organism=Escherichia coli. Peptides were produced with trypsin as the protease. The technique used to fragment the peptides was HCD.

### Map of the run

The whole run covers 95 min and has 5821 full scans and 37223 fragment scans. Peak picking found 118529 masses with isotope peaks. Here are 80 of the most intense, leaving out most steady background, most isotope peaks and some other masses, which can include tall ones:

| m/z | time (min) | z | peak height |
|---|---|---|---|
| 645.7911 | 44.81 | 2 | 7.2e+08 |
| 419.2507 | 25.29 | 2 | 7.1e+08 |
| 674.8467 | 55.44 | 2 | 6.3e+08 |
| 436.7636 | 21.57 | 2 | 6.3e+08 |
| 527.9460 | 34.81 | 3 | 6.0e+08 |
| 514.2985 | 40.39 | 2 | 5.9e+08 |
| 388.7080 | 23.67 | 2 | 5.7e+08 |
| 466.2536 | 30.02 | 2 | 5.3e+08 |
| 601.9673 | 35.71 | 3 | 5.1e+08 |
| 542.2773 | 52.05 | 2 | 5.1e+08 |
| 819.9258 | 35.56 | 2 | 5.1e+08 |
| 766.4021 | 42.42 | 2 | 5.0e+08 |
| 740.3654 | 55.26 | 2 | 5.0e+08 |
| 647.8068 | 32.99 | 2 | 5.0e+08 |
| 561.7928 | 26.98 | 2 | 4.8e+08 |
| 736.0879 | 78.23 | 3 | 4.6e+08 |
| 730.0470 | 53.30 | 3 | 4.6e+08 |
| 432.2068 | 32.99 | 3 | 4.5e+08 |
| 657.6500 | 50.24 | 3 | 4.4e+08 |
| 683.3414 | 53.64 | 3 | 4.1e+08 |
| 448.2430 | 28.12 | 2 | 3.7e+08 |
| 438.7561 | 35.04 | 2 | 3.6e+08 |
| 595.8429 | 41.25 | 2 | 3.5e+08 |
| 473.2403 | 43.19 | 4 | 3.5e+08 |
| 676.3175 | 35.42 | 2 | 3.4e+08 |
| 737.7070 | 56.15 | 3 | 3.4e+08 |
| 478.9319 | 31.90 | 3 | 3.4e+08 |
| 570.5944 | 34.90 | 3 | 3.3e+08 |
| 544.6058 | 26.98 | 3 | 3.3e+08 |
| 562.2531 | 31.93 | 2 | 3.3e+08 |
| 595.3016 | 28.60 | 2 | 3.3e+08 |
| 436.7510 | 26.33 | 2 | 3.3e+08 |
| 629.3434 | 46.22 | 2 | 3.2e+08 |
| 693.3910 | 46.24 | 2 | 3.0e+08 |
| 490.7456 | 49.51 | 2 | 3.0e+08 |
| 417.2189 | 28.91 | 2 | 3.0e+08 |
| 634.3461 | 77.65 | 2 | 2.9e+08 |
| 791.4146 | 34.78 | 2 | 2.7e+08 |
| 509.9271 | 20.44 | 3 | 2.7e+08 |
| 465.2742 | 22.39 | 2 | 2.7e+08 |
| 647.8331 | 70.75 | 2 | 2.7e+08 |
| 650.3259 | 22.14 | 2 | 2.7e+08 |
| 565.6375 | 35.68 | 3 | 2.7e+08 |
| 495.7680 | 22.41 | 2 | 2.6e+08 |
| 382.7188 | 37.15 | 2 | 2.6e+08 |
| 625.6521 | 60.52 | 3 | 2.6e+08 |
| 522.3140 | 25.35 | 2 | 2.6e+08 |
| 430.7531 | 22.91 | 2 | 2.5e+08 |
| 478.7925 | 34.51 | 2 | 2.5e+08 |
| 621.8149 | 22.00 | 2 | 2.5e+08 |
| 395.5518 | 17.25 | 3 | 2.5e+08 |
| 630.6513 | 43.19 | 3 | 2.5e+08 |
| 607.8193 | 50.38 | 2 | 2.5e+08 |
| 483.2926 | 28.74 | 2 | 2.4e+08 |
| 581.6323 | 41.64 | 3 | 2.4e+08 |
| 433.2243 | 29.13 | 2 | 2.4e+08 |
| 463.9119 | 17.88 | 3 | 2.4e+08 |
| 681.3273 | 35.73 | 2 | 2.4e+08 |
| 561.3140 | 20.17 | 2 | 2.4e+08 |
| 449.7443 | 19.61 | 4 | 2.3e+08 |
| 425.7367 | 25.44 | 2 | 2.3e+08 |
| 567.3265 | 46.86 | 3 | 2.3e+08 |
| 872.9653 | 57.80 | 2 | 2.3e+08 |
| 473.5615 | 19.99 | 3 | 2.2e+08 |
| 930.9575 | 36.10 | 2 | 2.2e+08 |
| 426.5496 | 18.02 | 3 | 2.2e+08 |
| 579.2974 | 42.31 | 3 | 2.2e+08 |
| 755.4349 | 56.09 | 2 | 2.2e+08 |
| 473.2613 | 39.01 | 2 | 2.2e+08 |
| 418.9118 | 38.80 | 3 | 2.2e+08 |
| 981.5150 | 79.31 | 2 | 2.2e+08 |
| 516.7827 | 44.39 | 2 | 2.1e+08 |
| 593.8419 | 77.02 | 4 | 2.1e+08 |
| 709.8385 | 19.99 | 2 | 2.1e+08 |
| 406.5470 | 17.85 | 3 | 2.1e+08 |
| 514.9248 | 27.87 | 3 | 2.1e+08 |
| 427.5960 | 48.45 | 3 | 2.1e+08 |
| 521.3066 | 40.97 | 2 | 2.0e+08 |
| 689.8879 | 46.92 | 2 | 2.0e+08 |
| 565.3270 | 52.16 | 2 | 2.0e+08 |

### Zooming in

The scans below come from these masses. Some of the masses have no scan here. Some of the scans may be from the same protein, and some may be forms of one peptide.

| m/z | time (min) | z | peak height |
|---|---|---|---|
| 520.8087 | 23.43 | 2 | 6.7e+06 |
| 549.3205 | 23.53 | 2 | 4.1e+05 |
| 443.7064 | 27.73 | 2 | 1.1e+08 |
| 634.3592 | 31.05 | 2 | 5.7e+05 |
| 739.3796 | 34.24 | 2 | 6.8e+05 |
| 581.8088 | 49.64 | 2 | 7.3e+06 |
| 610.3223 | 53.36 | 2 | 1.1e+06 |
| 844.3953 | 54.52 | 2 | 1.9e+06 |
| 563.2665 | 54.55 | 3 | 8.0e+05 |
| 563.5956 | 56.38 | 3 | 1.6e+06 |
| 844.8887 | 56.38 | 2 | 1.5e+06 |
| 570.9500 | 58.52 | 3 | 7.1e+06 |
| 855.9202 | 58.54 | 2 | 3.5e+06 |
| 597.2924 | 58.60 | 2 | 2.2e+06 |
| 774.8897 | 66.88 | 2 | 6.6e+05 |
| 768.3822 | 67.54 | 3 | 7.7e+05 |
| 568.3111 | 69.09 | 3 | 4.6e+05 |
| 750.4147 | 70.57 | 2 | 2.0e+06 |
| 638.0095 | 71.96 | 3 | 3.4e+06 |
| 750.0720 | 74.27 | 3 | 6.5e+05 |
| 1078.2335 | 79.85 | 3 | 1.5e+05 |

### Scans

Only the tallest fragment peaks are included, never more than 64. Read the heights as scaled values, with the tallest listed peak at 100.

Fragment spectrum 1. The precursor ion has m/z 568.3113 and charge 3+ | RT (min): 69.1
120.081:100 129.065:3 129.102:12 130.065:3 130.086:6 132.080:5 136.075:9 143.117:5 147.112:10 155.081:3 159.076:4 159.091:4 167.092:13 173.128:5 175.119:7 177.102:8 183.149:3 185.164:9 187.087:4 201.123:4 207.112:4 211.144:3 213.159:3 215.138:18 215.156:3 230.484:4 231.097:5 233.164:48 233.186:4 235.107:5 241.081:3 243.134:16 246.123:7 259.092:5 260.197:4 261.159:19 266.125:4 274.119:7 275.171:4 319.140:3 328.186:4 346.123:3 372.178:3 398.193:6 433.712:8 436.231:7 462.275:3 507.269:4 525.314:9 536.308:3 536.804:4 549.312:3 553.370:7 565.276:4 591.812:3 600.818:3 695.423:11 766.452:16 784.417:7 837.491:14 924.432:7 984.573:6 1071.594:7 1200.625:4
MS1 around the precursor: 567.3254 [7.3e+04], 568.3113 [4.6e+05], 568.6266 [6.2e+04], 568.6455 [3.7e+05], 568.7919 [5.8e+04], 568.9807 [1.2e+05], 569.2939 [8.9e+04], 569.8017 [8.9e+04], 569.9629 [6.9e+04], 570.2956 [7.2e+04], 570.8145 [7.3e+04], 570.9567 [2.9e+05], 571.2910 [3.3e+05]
Likeliest peptide: LFLEESFAAGLH[+57.0215]ALK [75%]
From: Phosphoserine aminotransferase (serC, Q8XEA7), if the peptide is right
Fragment ions: 147.112 (y1) | 260.197 (y2) | 525.314 (y4) | 695.423 (y6) | 766.452 (y7) | 837.491 (y8) | 984.573 (y9) | 1071.594 (y10) | 536.308 (y10++) | 1200.625 (y11) | 600.818 (y11++) | 261.159 (b2) | 129.102 (y1-H2O) | 130.086 (y1-NH3) | 591.812 (y11-H2O++) | 233.164 (a2) | 129.065 (internal AG) | 207.112 (internal SF-CO) | 215.138 (internal LE-CO) | 231.097 (internal EE-CO) | 235.107 (internal SF) | 241.081 (internal EE-H2O) | 243.134 (internal LE) | 259.092 (internal EE) | 266.125 (internal H[+57.0215]A) | 346.123 (internal EES) | 372.178 (internal LEE) | 436.231 (internal AGLH[+57.0215]) | 120.081 (imm(F))

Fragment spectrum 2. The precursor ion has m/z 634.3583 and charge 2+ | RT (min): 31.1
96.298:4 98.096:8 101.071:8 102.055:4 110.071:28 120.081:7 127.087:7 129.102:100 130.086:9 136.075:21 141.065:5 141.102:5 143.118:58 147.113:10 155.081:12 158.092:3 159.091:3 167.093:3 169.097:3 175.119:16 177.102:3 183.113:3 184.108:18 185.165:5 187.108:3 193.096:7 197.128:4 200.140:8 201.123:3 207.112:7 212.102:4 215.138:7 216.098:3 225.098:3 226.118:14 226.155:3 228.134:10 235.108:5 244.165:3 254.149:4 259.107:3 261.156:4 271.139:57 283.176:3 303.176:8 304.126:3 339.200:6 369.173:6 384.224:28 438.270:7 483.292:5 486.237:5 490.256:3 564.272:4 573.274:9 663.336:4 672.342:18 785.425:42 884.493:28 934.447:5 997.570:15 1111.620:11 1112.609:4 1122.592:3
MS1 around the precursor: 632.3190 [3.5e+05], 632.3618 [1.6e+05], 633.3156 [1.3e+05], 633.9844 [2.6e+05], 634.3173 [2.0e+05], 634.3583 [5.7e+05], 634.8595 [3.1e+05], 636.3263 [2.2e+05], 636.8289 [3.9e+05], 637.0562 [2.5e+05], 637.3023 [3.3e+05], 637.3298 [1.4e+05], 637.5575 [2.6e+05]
Likeliest peptide: [+57.0215]-VNLVIVSHSSR [85%]
From: PEP-dependent dihydroxyacetone kinase, phosphoryl donor subunit DhaM (dhaM, P37349)
Fragment ions: 175.119 (y1) | 486.237 (y4) | 573.274 (y5) | 672.342 (y6) | 785.425 (y7) | 884.493 (y8) | 997.570 (y9) | 1111.620 (y10) | 271.139 (b2) | 384.224 (b3) | 483.292 (b4) | 158.092 (y1-NH3) | 129.102 (a1) | 169.097 (internal VS-H2O) | 187.108 (internal VS) | 200.140 (internal NL-CO) | 225.098 (internal SH) | 228.134 (internal NL) | 110.071 (imm(H))

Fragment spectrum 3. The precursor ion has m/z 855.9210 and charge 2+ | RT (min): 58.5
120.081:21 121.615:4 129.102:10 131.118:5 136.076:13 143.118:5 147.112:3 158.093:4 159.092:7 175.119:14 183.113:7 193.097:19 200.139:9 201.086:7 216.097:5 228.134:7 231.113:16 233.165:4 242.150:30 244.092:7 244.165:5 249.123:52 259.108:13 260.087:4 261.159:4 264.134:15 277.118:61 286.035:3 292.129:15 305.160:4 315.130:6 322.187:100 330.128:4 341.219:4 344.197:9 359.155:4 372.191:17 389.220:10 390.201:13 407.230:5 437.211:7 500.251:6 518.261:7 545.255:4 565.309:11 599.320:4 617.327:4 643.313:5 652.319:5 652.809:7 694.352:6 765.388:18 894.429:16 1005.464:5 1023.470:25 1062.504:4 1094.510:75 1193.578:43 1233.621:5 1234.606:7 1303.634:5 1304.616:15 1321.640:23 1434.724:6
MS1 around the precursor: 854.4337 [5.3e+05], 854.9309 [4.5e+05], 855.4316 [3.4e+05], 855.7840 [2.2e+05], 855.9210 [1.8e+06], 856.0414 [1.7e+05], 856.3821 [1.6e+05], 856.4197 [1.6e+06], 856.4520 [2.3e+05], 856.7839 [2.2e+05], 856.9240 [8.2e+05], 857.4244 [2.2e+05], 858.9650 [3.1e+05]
Likeliest peptide: EFIQVAEEAEKDFR [99%]
From: Phosphoserine aminotransferase (serC, Q8XEA7)
Fragment ions: 175.119 (y1) | 322.187 (y2) | 437.211 (y3) | 565.309 (y4) | 694.352 (y5) | 765.388 (y6) | 894.429 (y7) | 1023.470 (y8) | 1094.510 (y9) | 1193.578 (y10) | 1321.640 (y11) | 1434.724 (y12) | 277.118 (b2) | 390.201 (b3) | 518.261 (b4) | 617.327 (b5) | 158.093 (y1-NH3) | 305.160 (y2-NH3) | 1005.464 (y8-H2O) | 1303.634 (y11-H2O) | 1304.616 (y11-NH3) | 652.319 (y11-H2O++) | 652.809 (y11-NH3++) | 259.108 (b2-H2O) | 372.191 (b3-H2O) | 500.251 (b4-H2O) | 599.320 (b5-H2O) | 249.123 (a2) | 200.139 (internal QV-CO) | 201.086 (internal AE) | 228.134 (internal QV) | 233.165 (internal FI-CO) | 242.150 (internal IQ) | 261.159 (internal FI) | 330.128 (internal AEE) | 341.219 (internal IQV) | 389.220 (internal FIQ) | 120.081 (imm(F))

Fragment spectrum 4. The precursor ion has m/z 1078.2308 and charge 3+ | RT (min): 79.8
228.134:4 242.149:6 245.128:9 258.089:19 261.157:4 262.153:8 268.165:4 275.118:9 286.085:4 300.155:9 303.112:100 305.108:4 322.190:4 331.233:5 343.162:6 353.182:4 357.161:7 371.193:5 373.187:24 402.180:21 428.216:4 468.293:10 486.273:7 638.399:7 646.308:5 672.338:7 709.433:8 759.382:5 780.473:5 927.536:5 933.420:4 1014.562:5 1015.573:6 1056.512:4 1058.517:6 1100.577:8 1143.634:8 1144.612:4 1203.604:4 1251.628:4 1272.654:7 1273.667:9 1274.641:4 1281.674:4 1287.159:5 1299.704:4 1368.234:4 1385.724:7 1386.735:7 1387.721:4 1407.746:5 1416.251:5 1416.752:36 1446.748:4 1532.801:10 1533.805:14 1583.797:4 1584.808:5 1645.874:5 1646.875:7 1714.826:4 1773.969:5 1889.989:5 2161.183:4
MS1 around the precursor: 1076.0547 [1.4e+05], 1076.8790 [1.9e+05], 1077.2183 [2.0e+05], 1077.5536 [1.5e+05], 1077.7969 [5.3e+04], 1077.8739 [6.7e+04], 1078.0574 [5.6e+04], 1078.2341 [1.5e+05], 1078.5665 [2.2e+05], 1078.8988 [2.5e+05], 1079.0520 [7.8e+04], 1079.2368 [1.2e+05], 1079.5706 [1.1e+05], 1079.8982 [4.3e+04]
Likeliest peptide: [+57.0215]-MNVPFQLADSALDKLFLEESFAAGLHALK [70%]
From: Phosphoserine aminotransferase (serC, Q8XEA7), if the peptide is right
Fragment ions: 331.233 (y3) | 468.293 (y4) | 638.399 (y6) | 709.433 (y7) | 780.473 (y8) | 927.536 (y9) | 1014.562 (y10) | 1143.634 (y11) | 1272.654 (y12) | 1385.724 (y13) | 1532.801 (y14) | 1645.874 (y15) | 1773.969 (y16) | 1416.251 (y26++) | 303.112 (b2) | 402.180 (b3) | 646.308 (b5) | 1407.746 (y26-NH3++) | 286.085 (b2-NH3) | 275.118 (a2) | 242.149 (internal QL) | 245.128 (internal PF) | 261.157 (internal LF) | 300.155 (internal LAD) | 373.187 (internal PFQ) | 428.216 (internal QLAD) | 486.273 (internal PFQL) | 1273.667 (y12 isotope) | 1386.735 (y13 isotope) | 1533.805 (y14 isotope) | 1646.875 (y15 isotope)

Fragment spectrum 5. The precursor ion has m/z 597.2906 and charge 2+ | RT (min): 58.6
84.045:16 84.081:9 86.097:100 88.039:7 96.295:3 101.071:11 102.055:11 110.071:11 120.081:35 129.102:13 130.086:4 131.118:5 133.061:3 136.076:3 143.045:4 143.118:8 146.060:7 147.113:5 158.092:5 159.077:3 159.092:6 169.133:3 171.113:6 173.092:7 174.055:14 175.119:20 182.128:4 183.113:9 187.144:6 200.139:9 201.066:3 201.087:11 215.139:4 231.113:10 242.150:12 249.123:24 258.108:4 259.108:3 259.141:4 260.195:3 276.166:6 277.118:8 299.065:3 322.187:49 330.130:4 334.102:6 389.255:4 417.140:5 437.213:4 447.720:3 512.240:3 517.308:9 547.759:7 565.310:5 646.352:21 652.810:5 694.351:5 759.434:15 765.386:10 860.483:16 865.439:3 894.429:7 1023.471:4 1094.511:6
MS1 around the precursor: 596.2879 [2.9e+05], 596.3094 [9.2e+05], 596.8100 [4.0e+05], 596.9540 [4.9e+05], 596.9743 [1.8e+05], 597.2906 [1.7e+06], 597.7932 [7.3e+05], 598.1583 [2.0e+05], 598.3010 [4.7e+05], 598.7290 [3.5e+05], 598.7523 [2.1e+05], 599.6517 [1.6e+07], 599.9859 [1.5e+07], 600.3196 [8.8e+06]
Against scan 3, the neutral mass is about 517.26 Da lighter. The peaks in common include that scan's y2, y3, y4, y5, y6, y7, y8 and y9.
Likeliest peptide: VAEEAEKDFR [90%]
From: Phosphoserine aminotransferase (serC, Q8XEA7)
Fragment ions: 175.119 (y1) | 322.187 (y2) | 437.213 (y3) | 565.310 (y4) | 694.351 (y5) | 765.386 (y6) | 894.429 (y7) | 447.720 (y7++) | 1023.471 (y8) | 512.240 (y8++) | 1094.511 (y9) | 547.759 (y9++) | 171.113 (b2) | 158.092 (y1-NH3) | 143.118 (a2) | 330.130 (internal AEE) | 84.045 (imm(E-H2O)) | 84.081 (imm(K-NH3)) | 88.039 (imm(D)) | 102.055 (imm(E)) | 120.081 (imm(F))

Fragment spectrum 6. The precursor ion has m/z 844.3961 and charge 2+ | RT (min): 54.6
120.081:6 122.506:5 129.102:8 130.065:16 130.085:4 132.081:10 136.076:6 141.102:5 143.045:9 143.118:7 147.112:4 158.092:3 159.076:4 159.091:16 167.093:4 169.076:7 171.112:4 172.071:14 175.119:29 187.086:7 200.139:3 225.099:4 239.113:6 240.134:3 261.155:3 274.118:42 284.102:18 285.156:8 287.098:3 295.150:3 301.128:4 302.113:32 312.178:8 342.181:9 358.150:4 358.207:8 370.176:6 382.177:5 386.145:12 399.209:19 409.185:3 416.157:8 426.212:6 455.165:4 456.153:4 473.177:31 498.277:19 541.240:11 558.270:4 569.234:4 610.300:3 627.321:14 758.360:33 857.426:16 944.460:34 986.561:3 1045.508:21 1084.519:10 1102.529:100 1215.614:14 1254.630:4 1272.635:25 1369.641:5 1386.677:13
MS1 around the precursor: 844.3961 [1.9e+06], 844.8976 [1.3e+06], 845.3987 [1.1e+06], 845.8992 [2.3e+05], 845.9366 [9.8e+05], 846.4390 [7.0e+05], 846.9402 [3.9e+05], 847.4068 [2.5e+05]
Likeliest peptide: DWNGLGTSVMEVSHR [99%]
From: Phosphoserine aminotransferase (serC, Q8XEA7)
Fragment ions: 175.119 (y1) | 312.178 (y2) | 399.209 (y3) | 498.277 (y4) | 627.321 (y5) | 758.360 (y6) | 857.426 (y7) | 944.460 (y8) | 1045.508 (y9) | 1102.529 (y10) | 1215.614 (y11) | 1272.635 (y12) | 1386.677 (y13) | 302.113 (b2) | 416.157 (b3) | 473.177 (b4) | 158.092 (y1-NH3) | 295.150 (y2-NH3) | 1084.519 (y10-H2O) | 1254.630 (y12-H2O) | 1369.641 (y13-NH3) | 284.102 (b2-H2O) | 455.165 (b4-H2O) | 456.153 (b4-NH3) | 569.234 (b5-NH3) | 274.118 (a2) | 143.118 (internal GL-CO) | 159.076 (internal GT) | 171.112 (internal GL) | 172.071 (internal NG) | 225.099 (internal SH) | 285.156 (internal NGL) | 301.128 (internal WN) | 358.150 (internal WNG) | 159.091 (imm(W))

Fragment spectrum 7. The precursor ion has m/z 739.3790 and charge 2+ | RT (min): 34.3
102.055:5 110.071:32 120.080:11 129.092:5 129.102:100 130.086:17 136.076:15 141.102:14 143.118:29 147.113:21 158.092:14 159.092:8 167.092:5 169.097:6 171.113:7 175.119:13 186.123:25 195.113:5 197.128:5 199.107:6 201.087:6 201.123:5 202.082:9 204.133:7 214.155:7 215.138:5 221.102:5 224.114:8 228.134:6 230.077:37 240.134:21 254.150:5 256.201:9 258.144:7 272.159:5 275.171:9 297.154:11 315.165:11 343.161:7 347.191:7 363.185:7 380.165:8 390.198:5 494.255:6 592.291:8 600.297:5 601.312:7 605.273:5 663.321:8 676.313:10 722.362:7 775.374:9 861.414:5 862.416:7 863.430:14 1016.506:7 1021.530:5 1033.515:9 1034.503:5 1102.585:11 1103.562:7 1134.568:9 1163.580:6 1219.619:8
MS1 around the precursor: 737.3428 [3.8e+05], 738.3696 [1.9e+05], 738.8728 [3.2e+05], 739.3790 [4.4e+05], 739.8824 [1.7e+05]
Likeliest peptide: GKEFIQVAEEAEK [99%]
From: Phosphoserine aminotransferase (serC, Q8XEA7)
Fragment ions: 147.113 (y1) | 347.191 (y3) | 605.273 (y5) | 676.313 (y6) | 775.374 (y7) | 1016.506 (y9) | 1163.580 (y10) | 186.123 (b2) | 315.165 (b3) | 129.102 (y1-H2O) | 130.086 (y1-NH3) | 258.144 (y2-H2O) | 169.097 (b2-NH3) | 297.154 (b3-H2O) | 390.198 (internal EFI) | 102.055 (imm(E)) | 120.080 (imm(F))

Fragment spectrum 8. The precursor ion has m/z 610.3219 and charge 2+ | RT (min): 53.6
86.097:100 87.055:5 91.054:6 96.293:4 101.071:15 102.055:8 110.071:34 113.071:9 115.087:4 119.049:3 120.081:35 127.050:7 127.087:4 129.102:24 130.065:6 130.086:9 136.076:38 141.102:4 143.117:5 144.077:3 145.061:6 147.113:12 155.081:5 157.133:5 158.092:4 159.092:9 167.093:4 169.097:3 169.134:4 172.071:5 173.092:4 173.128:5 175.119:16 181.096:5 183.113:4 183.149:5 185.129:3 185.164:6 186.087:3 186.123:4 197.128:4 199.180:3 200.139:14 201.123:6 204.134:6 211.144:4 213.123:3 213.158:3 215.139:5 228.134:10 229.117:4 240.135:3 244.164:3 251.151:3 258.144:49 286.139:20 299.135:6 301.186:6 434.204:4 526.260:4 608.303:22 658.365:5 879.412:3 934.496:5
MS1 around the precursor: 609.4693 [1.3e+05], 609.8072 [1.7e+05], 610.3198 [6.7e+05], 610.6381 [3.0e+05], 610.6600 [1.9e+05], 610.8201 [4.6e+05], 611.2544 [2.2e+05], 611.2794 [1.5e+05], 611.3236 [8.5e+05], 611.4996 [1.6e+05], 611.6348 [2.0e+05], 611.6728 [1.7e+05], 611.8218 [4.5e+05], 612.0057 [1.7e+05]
Likeliest peptide: no confident match

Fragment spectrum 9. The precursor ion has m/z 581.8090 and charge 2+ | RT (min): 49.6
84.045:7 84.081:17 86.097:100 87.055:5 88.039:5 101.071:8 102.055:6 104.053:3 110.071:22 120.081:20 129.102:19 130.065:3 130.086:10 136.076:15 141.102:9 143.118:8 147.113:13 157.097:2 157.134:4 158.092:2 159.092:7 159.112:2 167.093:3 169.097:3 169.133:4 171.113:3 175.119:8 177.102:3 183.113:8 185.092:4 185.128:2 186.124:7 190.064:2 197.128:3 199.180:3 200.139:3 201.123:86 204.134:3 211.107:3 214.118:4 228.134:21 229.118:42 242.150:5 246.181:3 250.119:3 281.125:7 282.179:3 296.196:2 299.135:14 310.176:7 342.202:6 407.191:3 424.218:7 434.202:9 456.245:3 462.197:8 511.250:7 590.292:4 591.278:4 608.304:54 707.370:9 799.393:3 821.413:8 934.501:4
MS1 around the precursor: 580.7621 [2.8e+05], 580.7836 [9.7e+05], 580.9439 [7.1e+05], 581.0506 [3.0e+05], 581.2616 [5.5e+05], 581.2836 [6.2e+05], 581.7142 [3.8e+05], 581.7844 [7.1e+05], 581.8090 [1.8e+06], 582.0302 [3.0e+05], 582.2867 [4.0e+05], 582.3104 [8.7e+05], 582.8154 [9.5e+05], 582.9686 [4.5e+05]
Likeliest peptide: DLLNVPSNYK [99%]
From: Phosphoserine aminotransferase (serC, Q8XEA7)
Fragment ions: 147.113 (y1) | 310.176 (y2) | 424.218 (y3) | 511.250 (y4) | 608.304 (y5) | 707.370 (y6) | 821.413 (y7) | 934.501 (y8) | 229.118 (b2) | 342.202 (b3) | 456.245 (b4) | 129.102 (y1-H2O) | 130.086 (y1-NH3) | 407.191 (y3-NH3) | 590.292 (y5-H2O) | 591.278 (y5-NH3) | 211.107 (b2-H2O) | 88.039 (a1) | 201.123 (a2) | 157.097 (internal PS-CO) | 169.133 (internal VP-CO) | 185.092 (internal PS) | 186.124 (internal NV-CO) | 197.128 (internal VP) | 200.139 (internal LN-CO) | 214.118 (internal NV) | 228.134 (internal LN) | 281.125 (internal PSN-H2O) | 299.135 (internal PSN) | 462.197 (internal PSNY) | 84.081 (imm(K-NH3)) | 86.097 (imm(L/I)) | 87.055 (imm(N)) | 136.076 (imm(Y))

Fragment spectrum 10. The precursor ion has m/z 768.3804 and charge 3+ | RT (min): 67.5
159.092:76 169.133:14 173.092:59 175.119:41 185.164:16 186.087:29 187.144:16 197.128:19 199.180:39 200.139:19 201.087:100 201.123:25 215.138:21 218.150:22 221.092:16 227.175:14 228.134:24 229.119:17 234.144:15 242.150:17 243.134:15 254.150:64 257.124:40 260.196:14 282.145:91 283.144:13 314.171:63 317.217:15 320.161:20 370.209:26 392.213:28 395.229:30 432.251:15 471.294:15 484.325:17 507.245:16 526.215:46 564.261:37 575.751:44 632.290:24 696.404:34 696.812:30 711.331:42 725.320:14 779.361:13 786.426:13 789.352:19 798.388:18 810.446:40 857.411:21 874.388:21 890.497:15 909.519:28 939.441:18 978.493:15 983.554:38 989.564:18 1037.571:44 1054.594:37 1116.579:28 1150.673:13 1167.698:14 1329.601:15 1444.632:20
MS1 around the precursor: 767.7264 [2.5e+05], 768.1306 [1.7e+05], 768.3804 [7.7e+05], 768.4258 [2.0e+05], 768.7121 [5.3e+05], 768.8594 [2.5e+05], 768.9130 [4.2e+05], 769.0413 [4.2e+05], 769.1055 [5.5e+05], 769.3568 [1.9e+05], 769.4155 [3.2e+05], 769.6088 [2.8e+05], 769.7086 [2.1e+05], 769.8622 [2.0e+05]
Likeliest peptide: AELLYGVIDNSDFYRN[+0.9840]DVAK [60%]; or AELLYGVIDN[+0.9840]SDFYRNDVAK [25%]
These differ only in where the modification sits.
From: Phosphoserine aminotransferase (serC, Q8XEA7)
Fragment ions (top candidate): 218.150 (y2) | 317.217 (y3) | 1329.601 (y11) | 1444.632 (y12) | 779.361 (y13++) | 857.411 (y15++) | 201.087 (b2) | 314.171 (b3) | 200.139 (y2-H2O) | 201.123 (y2-NH3) | 173.092 (a2) | 320.161 (internal YGV)

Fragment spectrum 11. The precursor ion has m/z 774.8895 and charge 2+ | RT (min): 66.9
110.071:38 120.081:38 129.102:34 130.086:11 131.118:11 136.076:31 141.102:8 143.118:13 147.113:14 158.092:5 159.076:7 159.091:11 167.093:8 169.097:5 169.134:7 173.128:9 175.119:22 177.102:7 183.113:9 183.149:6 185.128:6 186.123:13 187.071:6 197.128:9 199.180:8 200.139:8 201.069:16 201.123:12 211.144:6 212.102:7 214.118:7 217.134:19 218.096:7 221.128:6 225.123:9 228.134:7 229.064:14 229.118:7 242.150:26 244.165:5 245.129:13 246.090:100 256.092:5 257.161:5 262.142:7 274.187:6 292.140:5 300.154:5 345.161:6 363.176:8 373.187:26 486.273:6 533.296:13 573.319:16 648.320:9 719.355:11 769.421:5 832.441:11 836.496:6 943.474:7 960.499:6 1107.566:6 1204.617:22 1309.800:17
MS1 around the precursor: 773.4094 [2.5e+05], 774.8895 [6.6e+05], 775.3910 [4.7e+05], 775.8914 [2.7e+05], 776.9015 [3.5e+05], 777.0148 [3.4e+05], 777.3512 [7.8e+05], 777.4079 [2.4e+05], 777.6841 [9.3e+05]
Likeliest peptide: MNVPFQLADSALDK [99%]
From: Phosphoserine aminotransferase (serC, Q8XEA7)
Fragment ions: 147.113 (y1) | 262.142 (y2) | 533.296 (y5) | 648.320 (y6) | 719.355 (y7) | 832.441 (y8) | 960.499 (y9) | 1107.566 (y10) | 1204.617 (y11) | 246.090 (b2) | 345.161 (b3) | 129.102 (y1-H2O) | 130.086 (y1-NH3) | 943.474 (y9-NH3) | 229.064 (b2-NH3) | 218.096 (a2) | 300.154 (internal LAD) | 373.187 (internal PFQ) | 486.273 (internal PFQL) | 120.081 (imm(F))

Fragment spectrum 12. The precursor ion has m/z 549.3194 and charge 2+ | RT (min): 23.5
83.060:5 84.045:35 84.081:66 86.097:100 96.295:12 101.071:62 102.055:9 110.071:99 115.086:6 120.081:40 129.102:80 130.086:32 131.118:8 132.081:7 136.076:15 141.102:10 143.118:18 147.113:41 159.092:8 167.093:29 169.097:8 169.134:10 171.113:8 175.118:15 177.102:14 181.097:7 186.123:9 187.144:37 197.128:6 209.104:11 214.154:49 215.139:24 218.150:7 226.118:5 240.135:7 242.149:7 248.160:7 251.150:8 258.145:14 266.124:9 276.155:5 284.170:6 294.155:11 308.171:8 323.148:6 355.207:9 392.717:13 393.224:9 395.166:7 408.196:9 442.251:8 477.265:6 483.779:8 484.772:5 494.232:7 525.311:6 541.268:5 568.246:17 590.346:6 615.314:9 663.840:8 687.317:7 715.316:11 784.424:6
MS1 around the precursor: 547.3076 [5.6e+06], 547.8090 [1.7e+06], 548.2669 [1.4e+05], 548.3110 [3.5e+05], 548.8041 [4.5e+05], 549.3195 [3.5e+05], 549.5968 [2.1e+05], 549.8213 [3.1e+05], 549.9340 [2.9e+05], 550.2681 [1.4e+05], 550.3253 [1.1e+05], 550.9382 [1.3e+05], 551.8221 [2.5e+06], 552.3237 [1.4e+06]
Likeliest peptide: TLVH[+57.0215]LTQTK [90%]
From: PEP-dependent dihydroxyacetone kinase, phosphoryl donor subunit DhaM (dhaM, P37349)
Fragment ions: 147.113 (y1) | 248.160 (y2) | 477.265 (y4) | 590.346 (y5) | 784.424 (y6) | 392.717 (y6++) | 442.251 (y7++) | 215.139 (b2) | 129.102 (y1-H2O) | 130.086 (y1-NH3) | 197.128 (b2-H2O) | 187.144 (a2) | 84.045 (imm(Q-NH3)) | 84.081 (imm(K-NH3)) | 86.097 (imm(L/I)) | 101.071 (imm(Q)) | 110.071 (imm(H))

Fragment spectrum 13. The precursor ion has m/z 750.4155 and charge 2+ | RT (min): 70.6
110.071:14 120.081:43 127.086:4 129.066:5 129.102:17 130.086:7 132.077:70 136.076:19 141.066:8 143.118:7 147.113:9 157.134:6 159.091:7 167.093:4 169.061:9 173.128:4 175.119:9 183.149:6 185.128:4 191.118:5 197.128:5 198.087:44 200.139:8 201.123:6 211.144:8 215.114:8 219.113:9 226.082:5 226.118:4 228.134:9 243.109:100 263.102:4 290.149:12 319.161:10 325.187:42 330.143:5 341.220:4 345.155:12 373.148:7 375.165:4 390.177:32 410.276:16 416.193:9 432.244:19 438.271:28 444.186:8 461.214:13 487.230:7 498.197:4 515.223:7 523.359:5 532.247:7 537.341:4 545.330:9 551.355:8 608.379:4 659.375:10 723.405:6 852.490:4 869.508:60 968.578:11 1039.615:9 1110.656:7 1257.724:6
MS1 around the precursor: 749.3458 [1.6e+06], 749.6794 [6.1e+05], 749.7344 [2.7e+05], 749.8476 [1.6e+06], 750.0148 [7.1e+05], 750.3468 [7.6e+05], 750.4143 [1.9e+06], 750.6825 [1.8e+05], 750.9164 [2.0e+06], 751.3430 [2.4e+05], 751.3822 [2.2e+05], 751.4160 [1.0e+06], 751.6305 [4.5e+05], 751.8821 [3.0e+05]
Likeliest peptide: [+57.0215]-GQFAAVPLNILGDK [55%]
From: Phosphoserine aminotransferase (serC, Q8XEA7), if the peptide is right
Fragment ions: 147.113 (y1) | 319.161 (y3) | 432.244 (y4) | 545.330 (y5) | 659.375 (y6) | 869.508 (y8) | 968.578 (y9) | 1039.615 (y10) | 1110.656 (y11) | 1257.724 (y12) | 243.109 (b2) | 390.177 (b3) | 461.214 (b4) | 532.247 (b5) | 129.102 (y1-H2O) | 130.086 (y1-NH3) | 226.082 (b2-NH3) | 373.148 (b3-NH3) | 444.186 (b4-NH3) | 515.223 (b5-NH3) | 215.114 (a2) | 183.149 (internal PL-CO) | 191.118 (internal FA-CO) | 197.128 (internal VP) | 200.139 (internal LN-CO) | 211.144 (internal PL) | 219.113 (internal FA) | 228.134 (internal LN) | 290.149 (internal FAA) | 325.187 (internal PLN) | 341.220 (internal LNI) | 438.271 (internal PLNI) | 551.355 (internal PLNIL) | 608.379 (internal PLNILG) | 120.081 (imm(F))

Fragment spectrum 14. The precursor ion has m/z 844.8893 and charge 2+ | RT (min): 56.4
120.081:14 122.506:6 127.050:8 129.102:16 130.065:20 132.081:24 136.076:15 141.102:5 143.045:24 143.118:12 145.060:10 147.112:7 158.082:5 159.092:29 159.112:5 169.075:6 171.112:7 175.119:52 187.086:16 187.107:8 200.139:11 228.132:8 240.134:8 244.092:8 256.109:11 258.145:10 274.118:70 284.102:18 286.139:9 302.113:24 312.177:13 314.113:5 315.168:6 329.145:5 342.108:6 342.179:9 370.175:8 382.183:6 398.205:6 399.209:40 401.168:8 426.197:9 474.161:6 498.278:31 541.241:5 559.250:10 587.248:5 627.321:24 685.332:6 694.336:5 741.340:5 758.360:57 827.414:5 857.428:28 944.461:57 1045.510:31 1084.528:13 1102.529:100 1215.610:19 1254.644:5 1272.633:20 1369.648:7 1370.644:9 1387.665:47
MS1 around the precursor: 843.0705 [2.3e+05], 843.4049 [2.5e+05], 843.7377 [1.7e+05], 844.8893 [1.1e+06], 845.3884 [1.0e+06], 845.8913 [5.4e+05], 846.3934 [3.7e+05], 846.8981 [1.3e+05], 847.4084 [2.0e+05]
Relative to scan 6, this peptide measures about 0.99 Da heavier. Shared peaks include that scan's y5, y6, y7, y8, y9, y10, y11 and y12. Shifted by that mass: scan 6's b4 to 474.161, y13 to 1387.665.
Likeliest peptide: DWN[+0.9840]GLGTSVMEVSHR [99%]
From: Phosphoserine aminotransferase (serC, Q8XEA7)
Fragment ions: 175.119 (y1) | 312.177 (y2) | 399.209 (y3) | 498.278 (y4) | 627.321 (y5) | 758.360 (y6) | 857.428 (y7) | 944.461 (y8) | 1045.510 (y9) | 1102.529 (y10) | 1215.610 (y11) | 1272.633 (y12) | 1387.665 (y13) | 694.336 (y13++) | 302.113 (b2) | 474.161 (b4) | 587.248 (b5) | 382.183 (y3-NH3) | 741.340 (y6-NH3) | 1084.528 (y10-H2O) | 1369.648 (y13-H2O) | 1370.644 (y13-NH3) | 685.332 (y13-H2O++) | 284.102 (b2-H2O) | 274.118 (a2) | 559.250 (a5) | 143.118 (internal GL-CO) | 159.112 (internal SV-CO) | 171.112 (internal GL) | 187.107 (internal SV) | 228.132 (internal GLG) | 286.139 (internal N[+0.9840]GL) | 159.092 (imm(W))

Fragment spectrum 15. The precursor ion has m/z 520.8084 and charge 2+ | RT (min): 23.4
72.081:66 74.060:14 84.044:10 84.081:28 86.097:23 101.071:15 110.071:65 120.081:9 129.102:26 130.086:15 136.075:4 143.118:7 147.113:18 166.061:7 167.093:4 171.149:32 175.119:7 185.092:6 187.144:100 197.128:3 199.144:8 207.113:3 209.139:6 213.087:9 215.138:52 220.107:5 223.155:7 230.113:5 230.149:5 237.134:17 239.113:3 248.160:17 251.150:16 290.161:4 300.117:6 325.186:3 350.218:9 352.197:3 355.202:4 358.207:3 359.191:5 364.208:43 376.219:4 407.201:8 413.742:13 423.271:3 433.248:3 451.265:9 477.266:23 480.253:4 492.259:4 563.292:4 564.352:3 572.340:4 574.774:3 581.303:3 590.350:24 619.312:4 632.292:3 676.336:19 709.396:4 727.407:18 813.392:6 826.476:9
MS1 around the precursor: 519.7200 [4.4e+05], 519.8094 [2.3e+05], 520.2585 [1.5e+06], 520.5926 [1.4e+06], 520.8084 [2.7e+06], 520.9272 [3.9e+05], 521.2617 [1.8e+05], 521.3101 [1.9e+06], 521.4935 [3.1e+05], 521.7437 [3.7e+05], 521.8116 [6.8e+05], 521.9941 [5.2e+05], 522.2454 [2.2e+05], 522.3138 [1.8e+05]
Compared with scan 12, the neutral mass is about 57.02 Da lighter. Recurring here: that scan's b2, y1, y2, y4 and y5. Shifted by that mass, divided by the ion's charge: scan 12's y6 to 727.407, y6++ to 364.208, y7++ to 413.742.
Likeliest peptide: TLVHLTQTK [99%]
From: PEP-dependent dihydroxyacetone kinase, phosphoryl donor subunit DhaM (dhaM, P37349)
Fragment ions: 147.113 (y1) | 248.160 (y2) | 376.219 (y3) | 477.266 (y4) | 590.350 (y5) | 727.407 (y6) | 364.208 (y6++) | 826.476 (y7) | 413.742 (y7++) | 215.138 (b2) | 451.265 (b4) | 564.352 (b5) | 129.102 (y1-H2O) | 130.086 (y1-NH3) | 230.149 (y2-H2O) | 358.207 (y3-H2O) | 359.191 (y3-NH3) | 572.340 (y5-H2O) | 709.396 (y6-H2O) | 355.202 (y6-H2O++) | 197.128 (b2-H2O) | 74.060 (a1) | 187.144 (a2) | 423.271 (a4) | 209.139 (internal VH-CO) | 223.155 (internal HL-CO) | 230.113 (internal TQ) | 237.134 (internal VH) | 251.150 (internal HL) | 350.218 (internal LVH) | 352.197 (internal HLT) | 480.253 (internal HLTQ) | 72.081 (imm(V)) | 84.044 (imm(Q-NH3)) | 84.081 (imm(K-NH3)) | 86.097 (imm(L/I)) | 101.071 (imm(Q)) | 110.071 (imm(H))

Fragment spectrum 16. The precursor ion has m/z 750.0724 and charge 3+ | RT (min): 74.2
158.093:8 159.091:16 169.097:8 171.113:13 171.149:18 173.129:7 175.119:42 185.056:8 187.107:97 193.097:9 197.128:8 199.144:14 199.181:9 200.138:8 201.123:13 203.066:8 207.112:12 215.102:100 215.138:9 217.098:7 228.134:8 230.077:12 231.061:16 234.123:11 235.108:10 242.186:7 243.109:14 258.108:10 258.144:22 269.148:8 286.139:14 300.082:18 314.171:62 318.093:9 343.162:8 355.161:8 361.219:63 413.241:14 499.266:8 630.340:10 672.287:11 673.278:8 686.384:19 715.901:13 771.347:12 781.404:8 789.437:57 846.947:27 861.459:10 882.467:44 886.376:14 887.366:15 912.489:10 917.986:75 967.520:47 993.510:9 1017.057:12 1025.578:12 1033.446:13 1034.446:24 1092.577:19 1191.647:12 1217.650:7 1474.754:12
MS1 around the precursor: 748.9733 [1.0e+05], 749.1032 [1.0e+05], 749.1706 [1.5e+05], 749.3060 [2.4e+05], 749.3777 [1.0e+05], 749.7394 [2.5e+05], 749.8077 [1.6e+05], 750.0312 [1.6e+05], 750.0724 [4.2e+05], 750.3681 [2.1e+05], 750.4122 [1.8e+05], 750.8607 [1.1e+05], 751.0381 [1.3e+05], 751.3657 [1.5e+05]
Likeliest peptide: DVVVAADFSSTILSRPIDVSR at M+1 [99%]
From: Phosphoserine aminotransferase (serC, Q8XEA7)
Fragment ions: 175.119 (y1) | 361.219 (y3) | 686.384 (y6) | 715.901 (y13++) | 789.437 (y14++) | 846.947 (y15++) | 882.467 (y16++) | 917.986 (y17++) | 967.520 (y18++) | 1017.057 (y19++) | 215.102 (b2) | 314.171 (b3) | 413.241 (b4) | 158.093 (y1-NH3) | 912.489 (y8-NH3) | 1025.578 (y9-NH3) | 187.107 (a2) | 171.113 (internal VA) | 171.149 (internal VV-CO) | 173.129 (internal LS-CO) | 197.128 (internal TI-H2O) | 199.144 (internal VV) | 201.123 (internal LS) | 207.112 (internal FS-CO) | 215.138 (internal TI) | 217.098 (internal FS-H2O) | 235.108 (internal FS) | 258.108 (internal AAD)

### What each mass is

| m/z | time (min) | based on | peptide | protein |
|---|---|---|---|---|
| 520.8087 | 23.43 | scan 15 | TLVHLTQTK | dhaM |
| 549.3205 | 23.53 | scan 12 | TLVH[+57.0215]LTQTK | dhaM |
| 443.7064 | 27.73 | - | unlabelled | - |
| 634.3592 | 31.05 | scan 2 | [+57.0215]-VNLVIVSHSSR | dhaM |
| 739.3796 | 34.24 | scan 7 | GKEFIQVAEEAEK | serC |
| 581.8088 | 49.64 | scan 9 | DLLNVPSNYK | serC |
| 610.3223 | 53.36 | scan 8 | unlabelled | - |
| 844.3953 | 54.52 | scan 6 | DWNGLGTSVMEVSHR | serC |
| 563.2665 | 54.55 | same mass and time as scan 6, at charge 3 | DWNGLGTSVMEVSHR | serC |
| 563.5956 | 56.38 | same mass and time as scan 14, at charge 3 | DWN[+0.9840]GLGTSVMEVSHR | serC |
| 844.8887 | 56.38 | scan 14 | DWN[+0.9840]GLGTSVMEVSHR | serC |
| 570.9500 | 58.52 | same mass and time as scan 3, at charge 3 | EFIQVAEEAEKDFR | serC |
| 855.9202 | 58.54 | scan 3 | EFIQVAEEAEKDFR | serC |
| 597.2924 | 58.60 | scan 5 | VAEEAEKDFR | serC |
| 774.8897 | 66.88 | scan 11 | MNVPFQLADSALDK | serC |
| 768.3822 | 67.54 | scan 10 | AELLYGVIDNSDFYRN[+0.9840]DVAK (site uncertain) | serC |
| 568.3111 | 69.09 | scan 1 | LFLEESFAAGLH[+57.0215]ALK (uncertain) | serC, if the peptide is right |
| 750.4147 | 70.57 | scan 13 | [+57.0215]-GQFAAVPLNILGDK (uncertain) | serC, if the peptide is right |
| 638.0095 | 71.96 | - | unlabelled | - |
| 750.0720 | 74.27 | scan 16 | DVVVAADFSSTILSRPIDVSR at M+1 | serC |
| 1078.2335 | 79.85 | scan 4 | [+57.0215]-MNVPFQLADSALDKLFLEESFAAGLHALK (uncertain) | serC, if the peptide is right |

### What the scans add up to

- Scans 2, 12 and 15: 2 peptides of PEP-dependent dihydroxyacetone kinase, phosphoryl donor subunit DhaM (dhaM, P37349). These scans cover residues 2-12 and 379-387 of its 472 residues.
- Scans 3, 5, 6, 7, 9, 10, 11, 14 and 16: 8 peptides of Phosphoserine aminotransferase (serC, Q8XEA7). These scans cover residues 28-68, 168-188, 273-292 and 298-311 of its 362 residues. Scans 1, 4 and 13 may belong here too.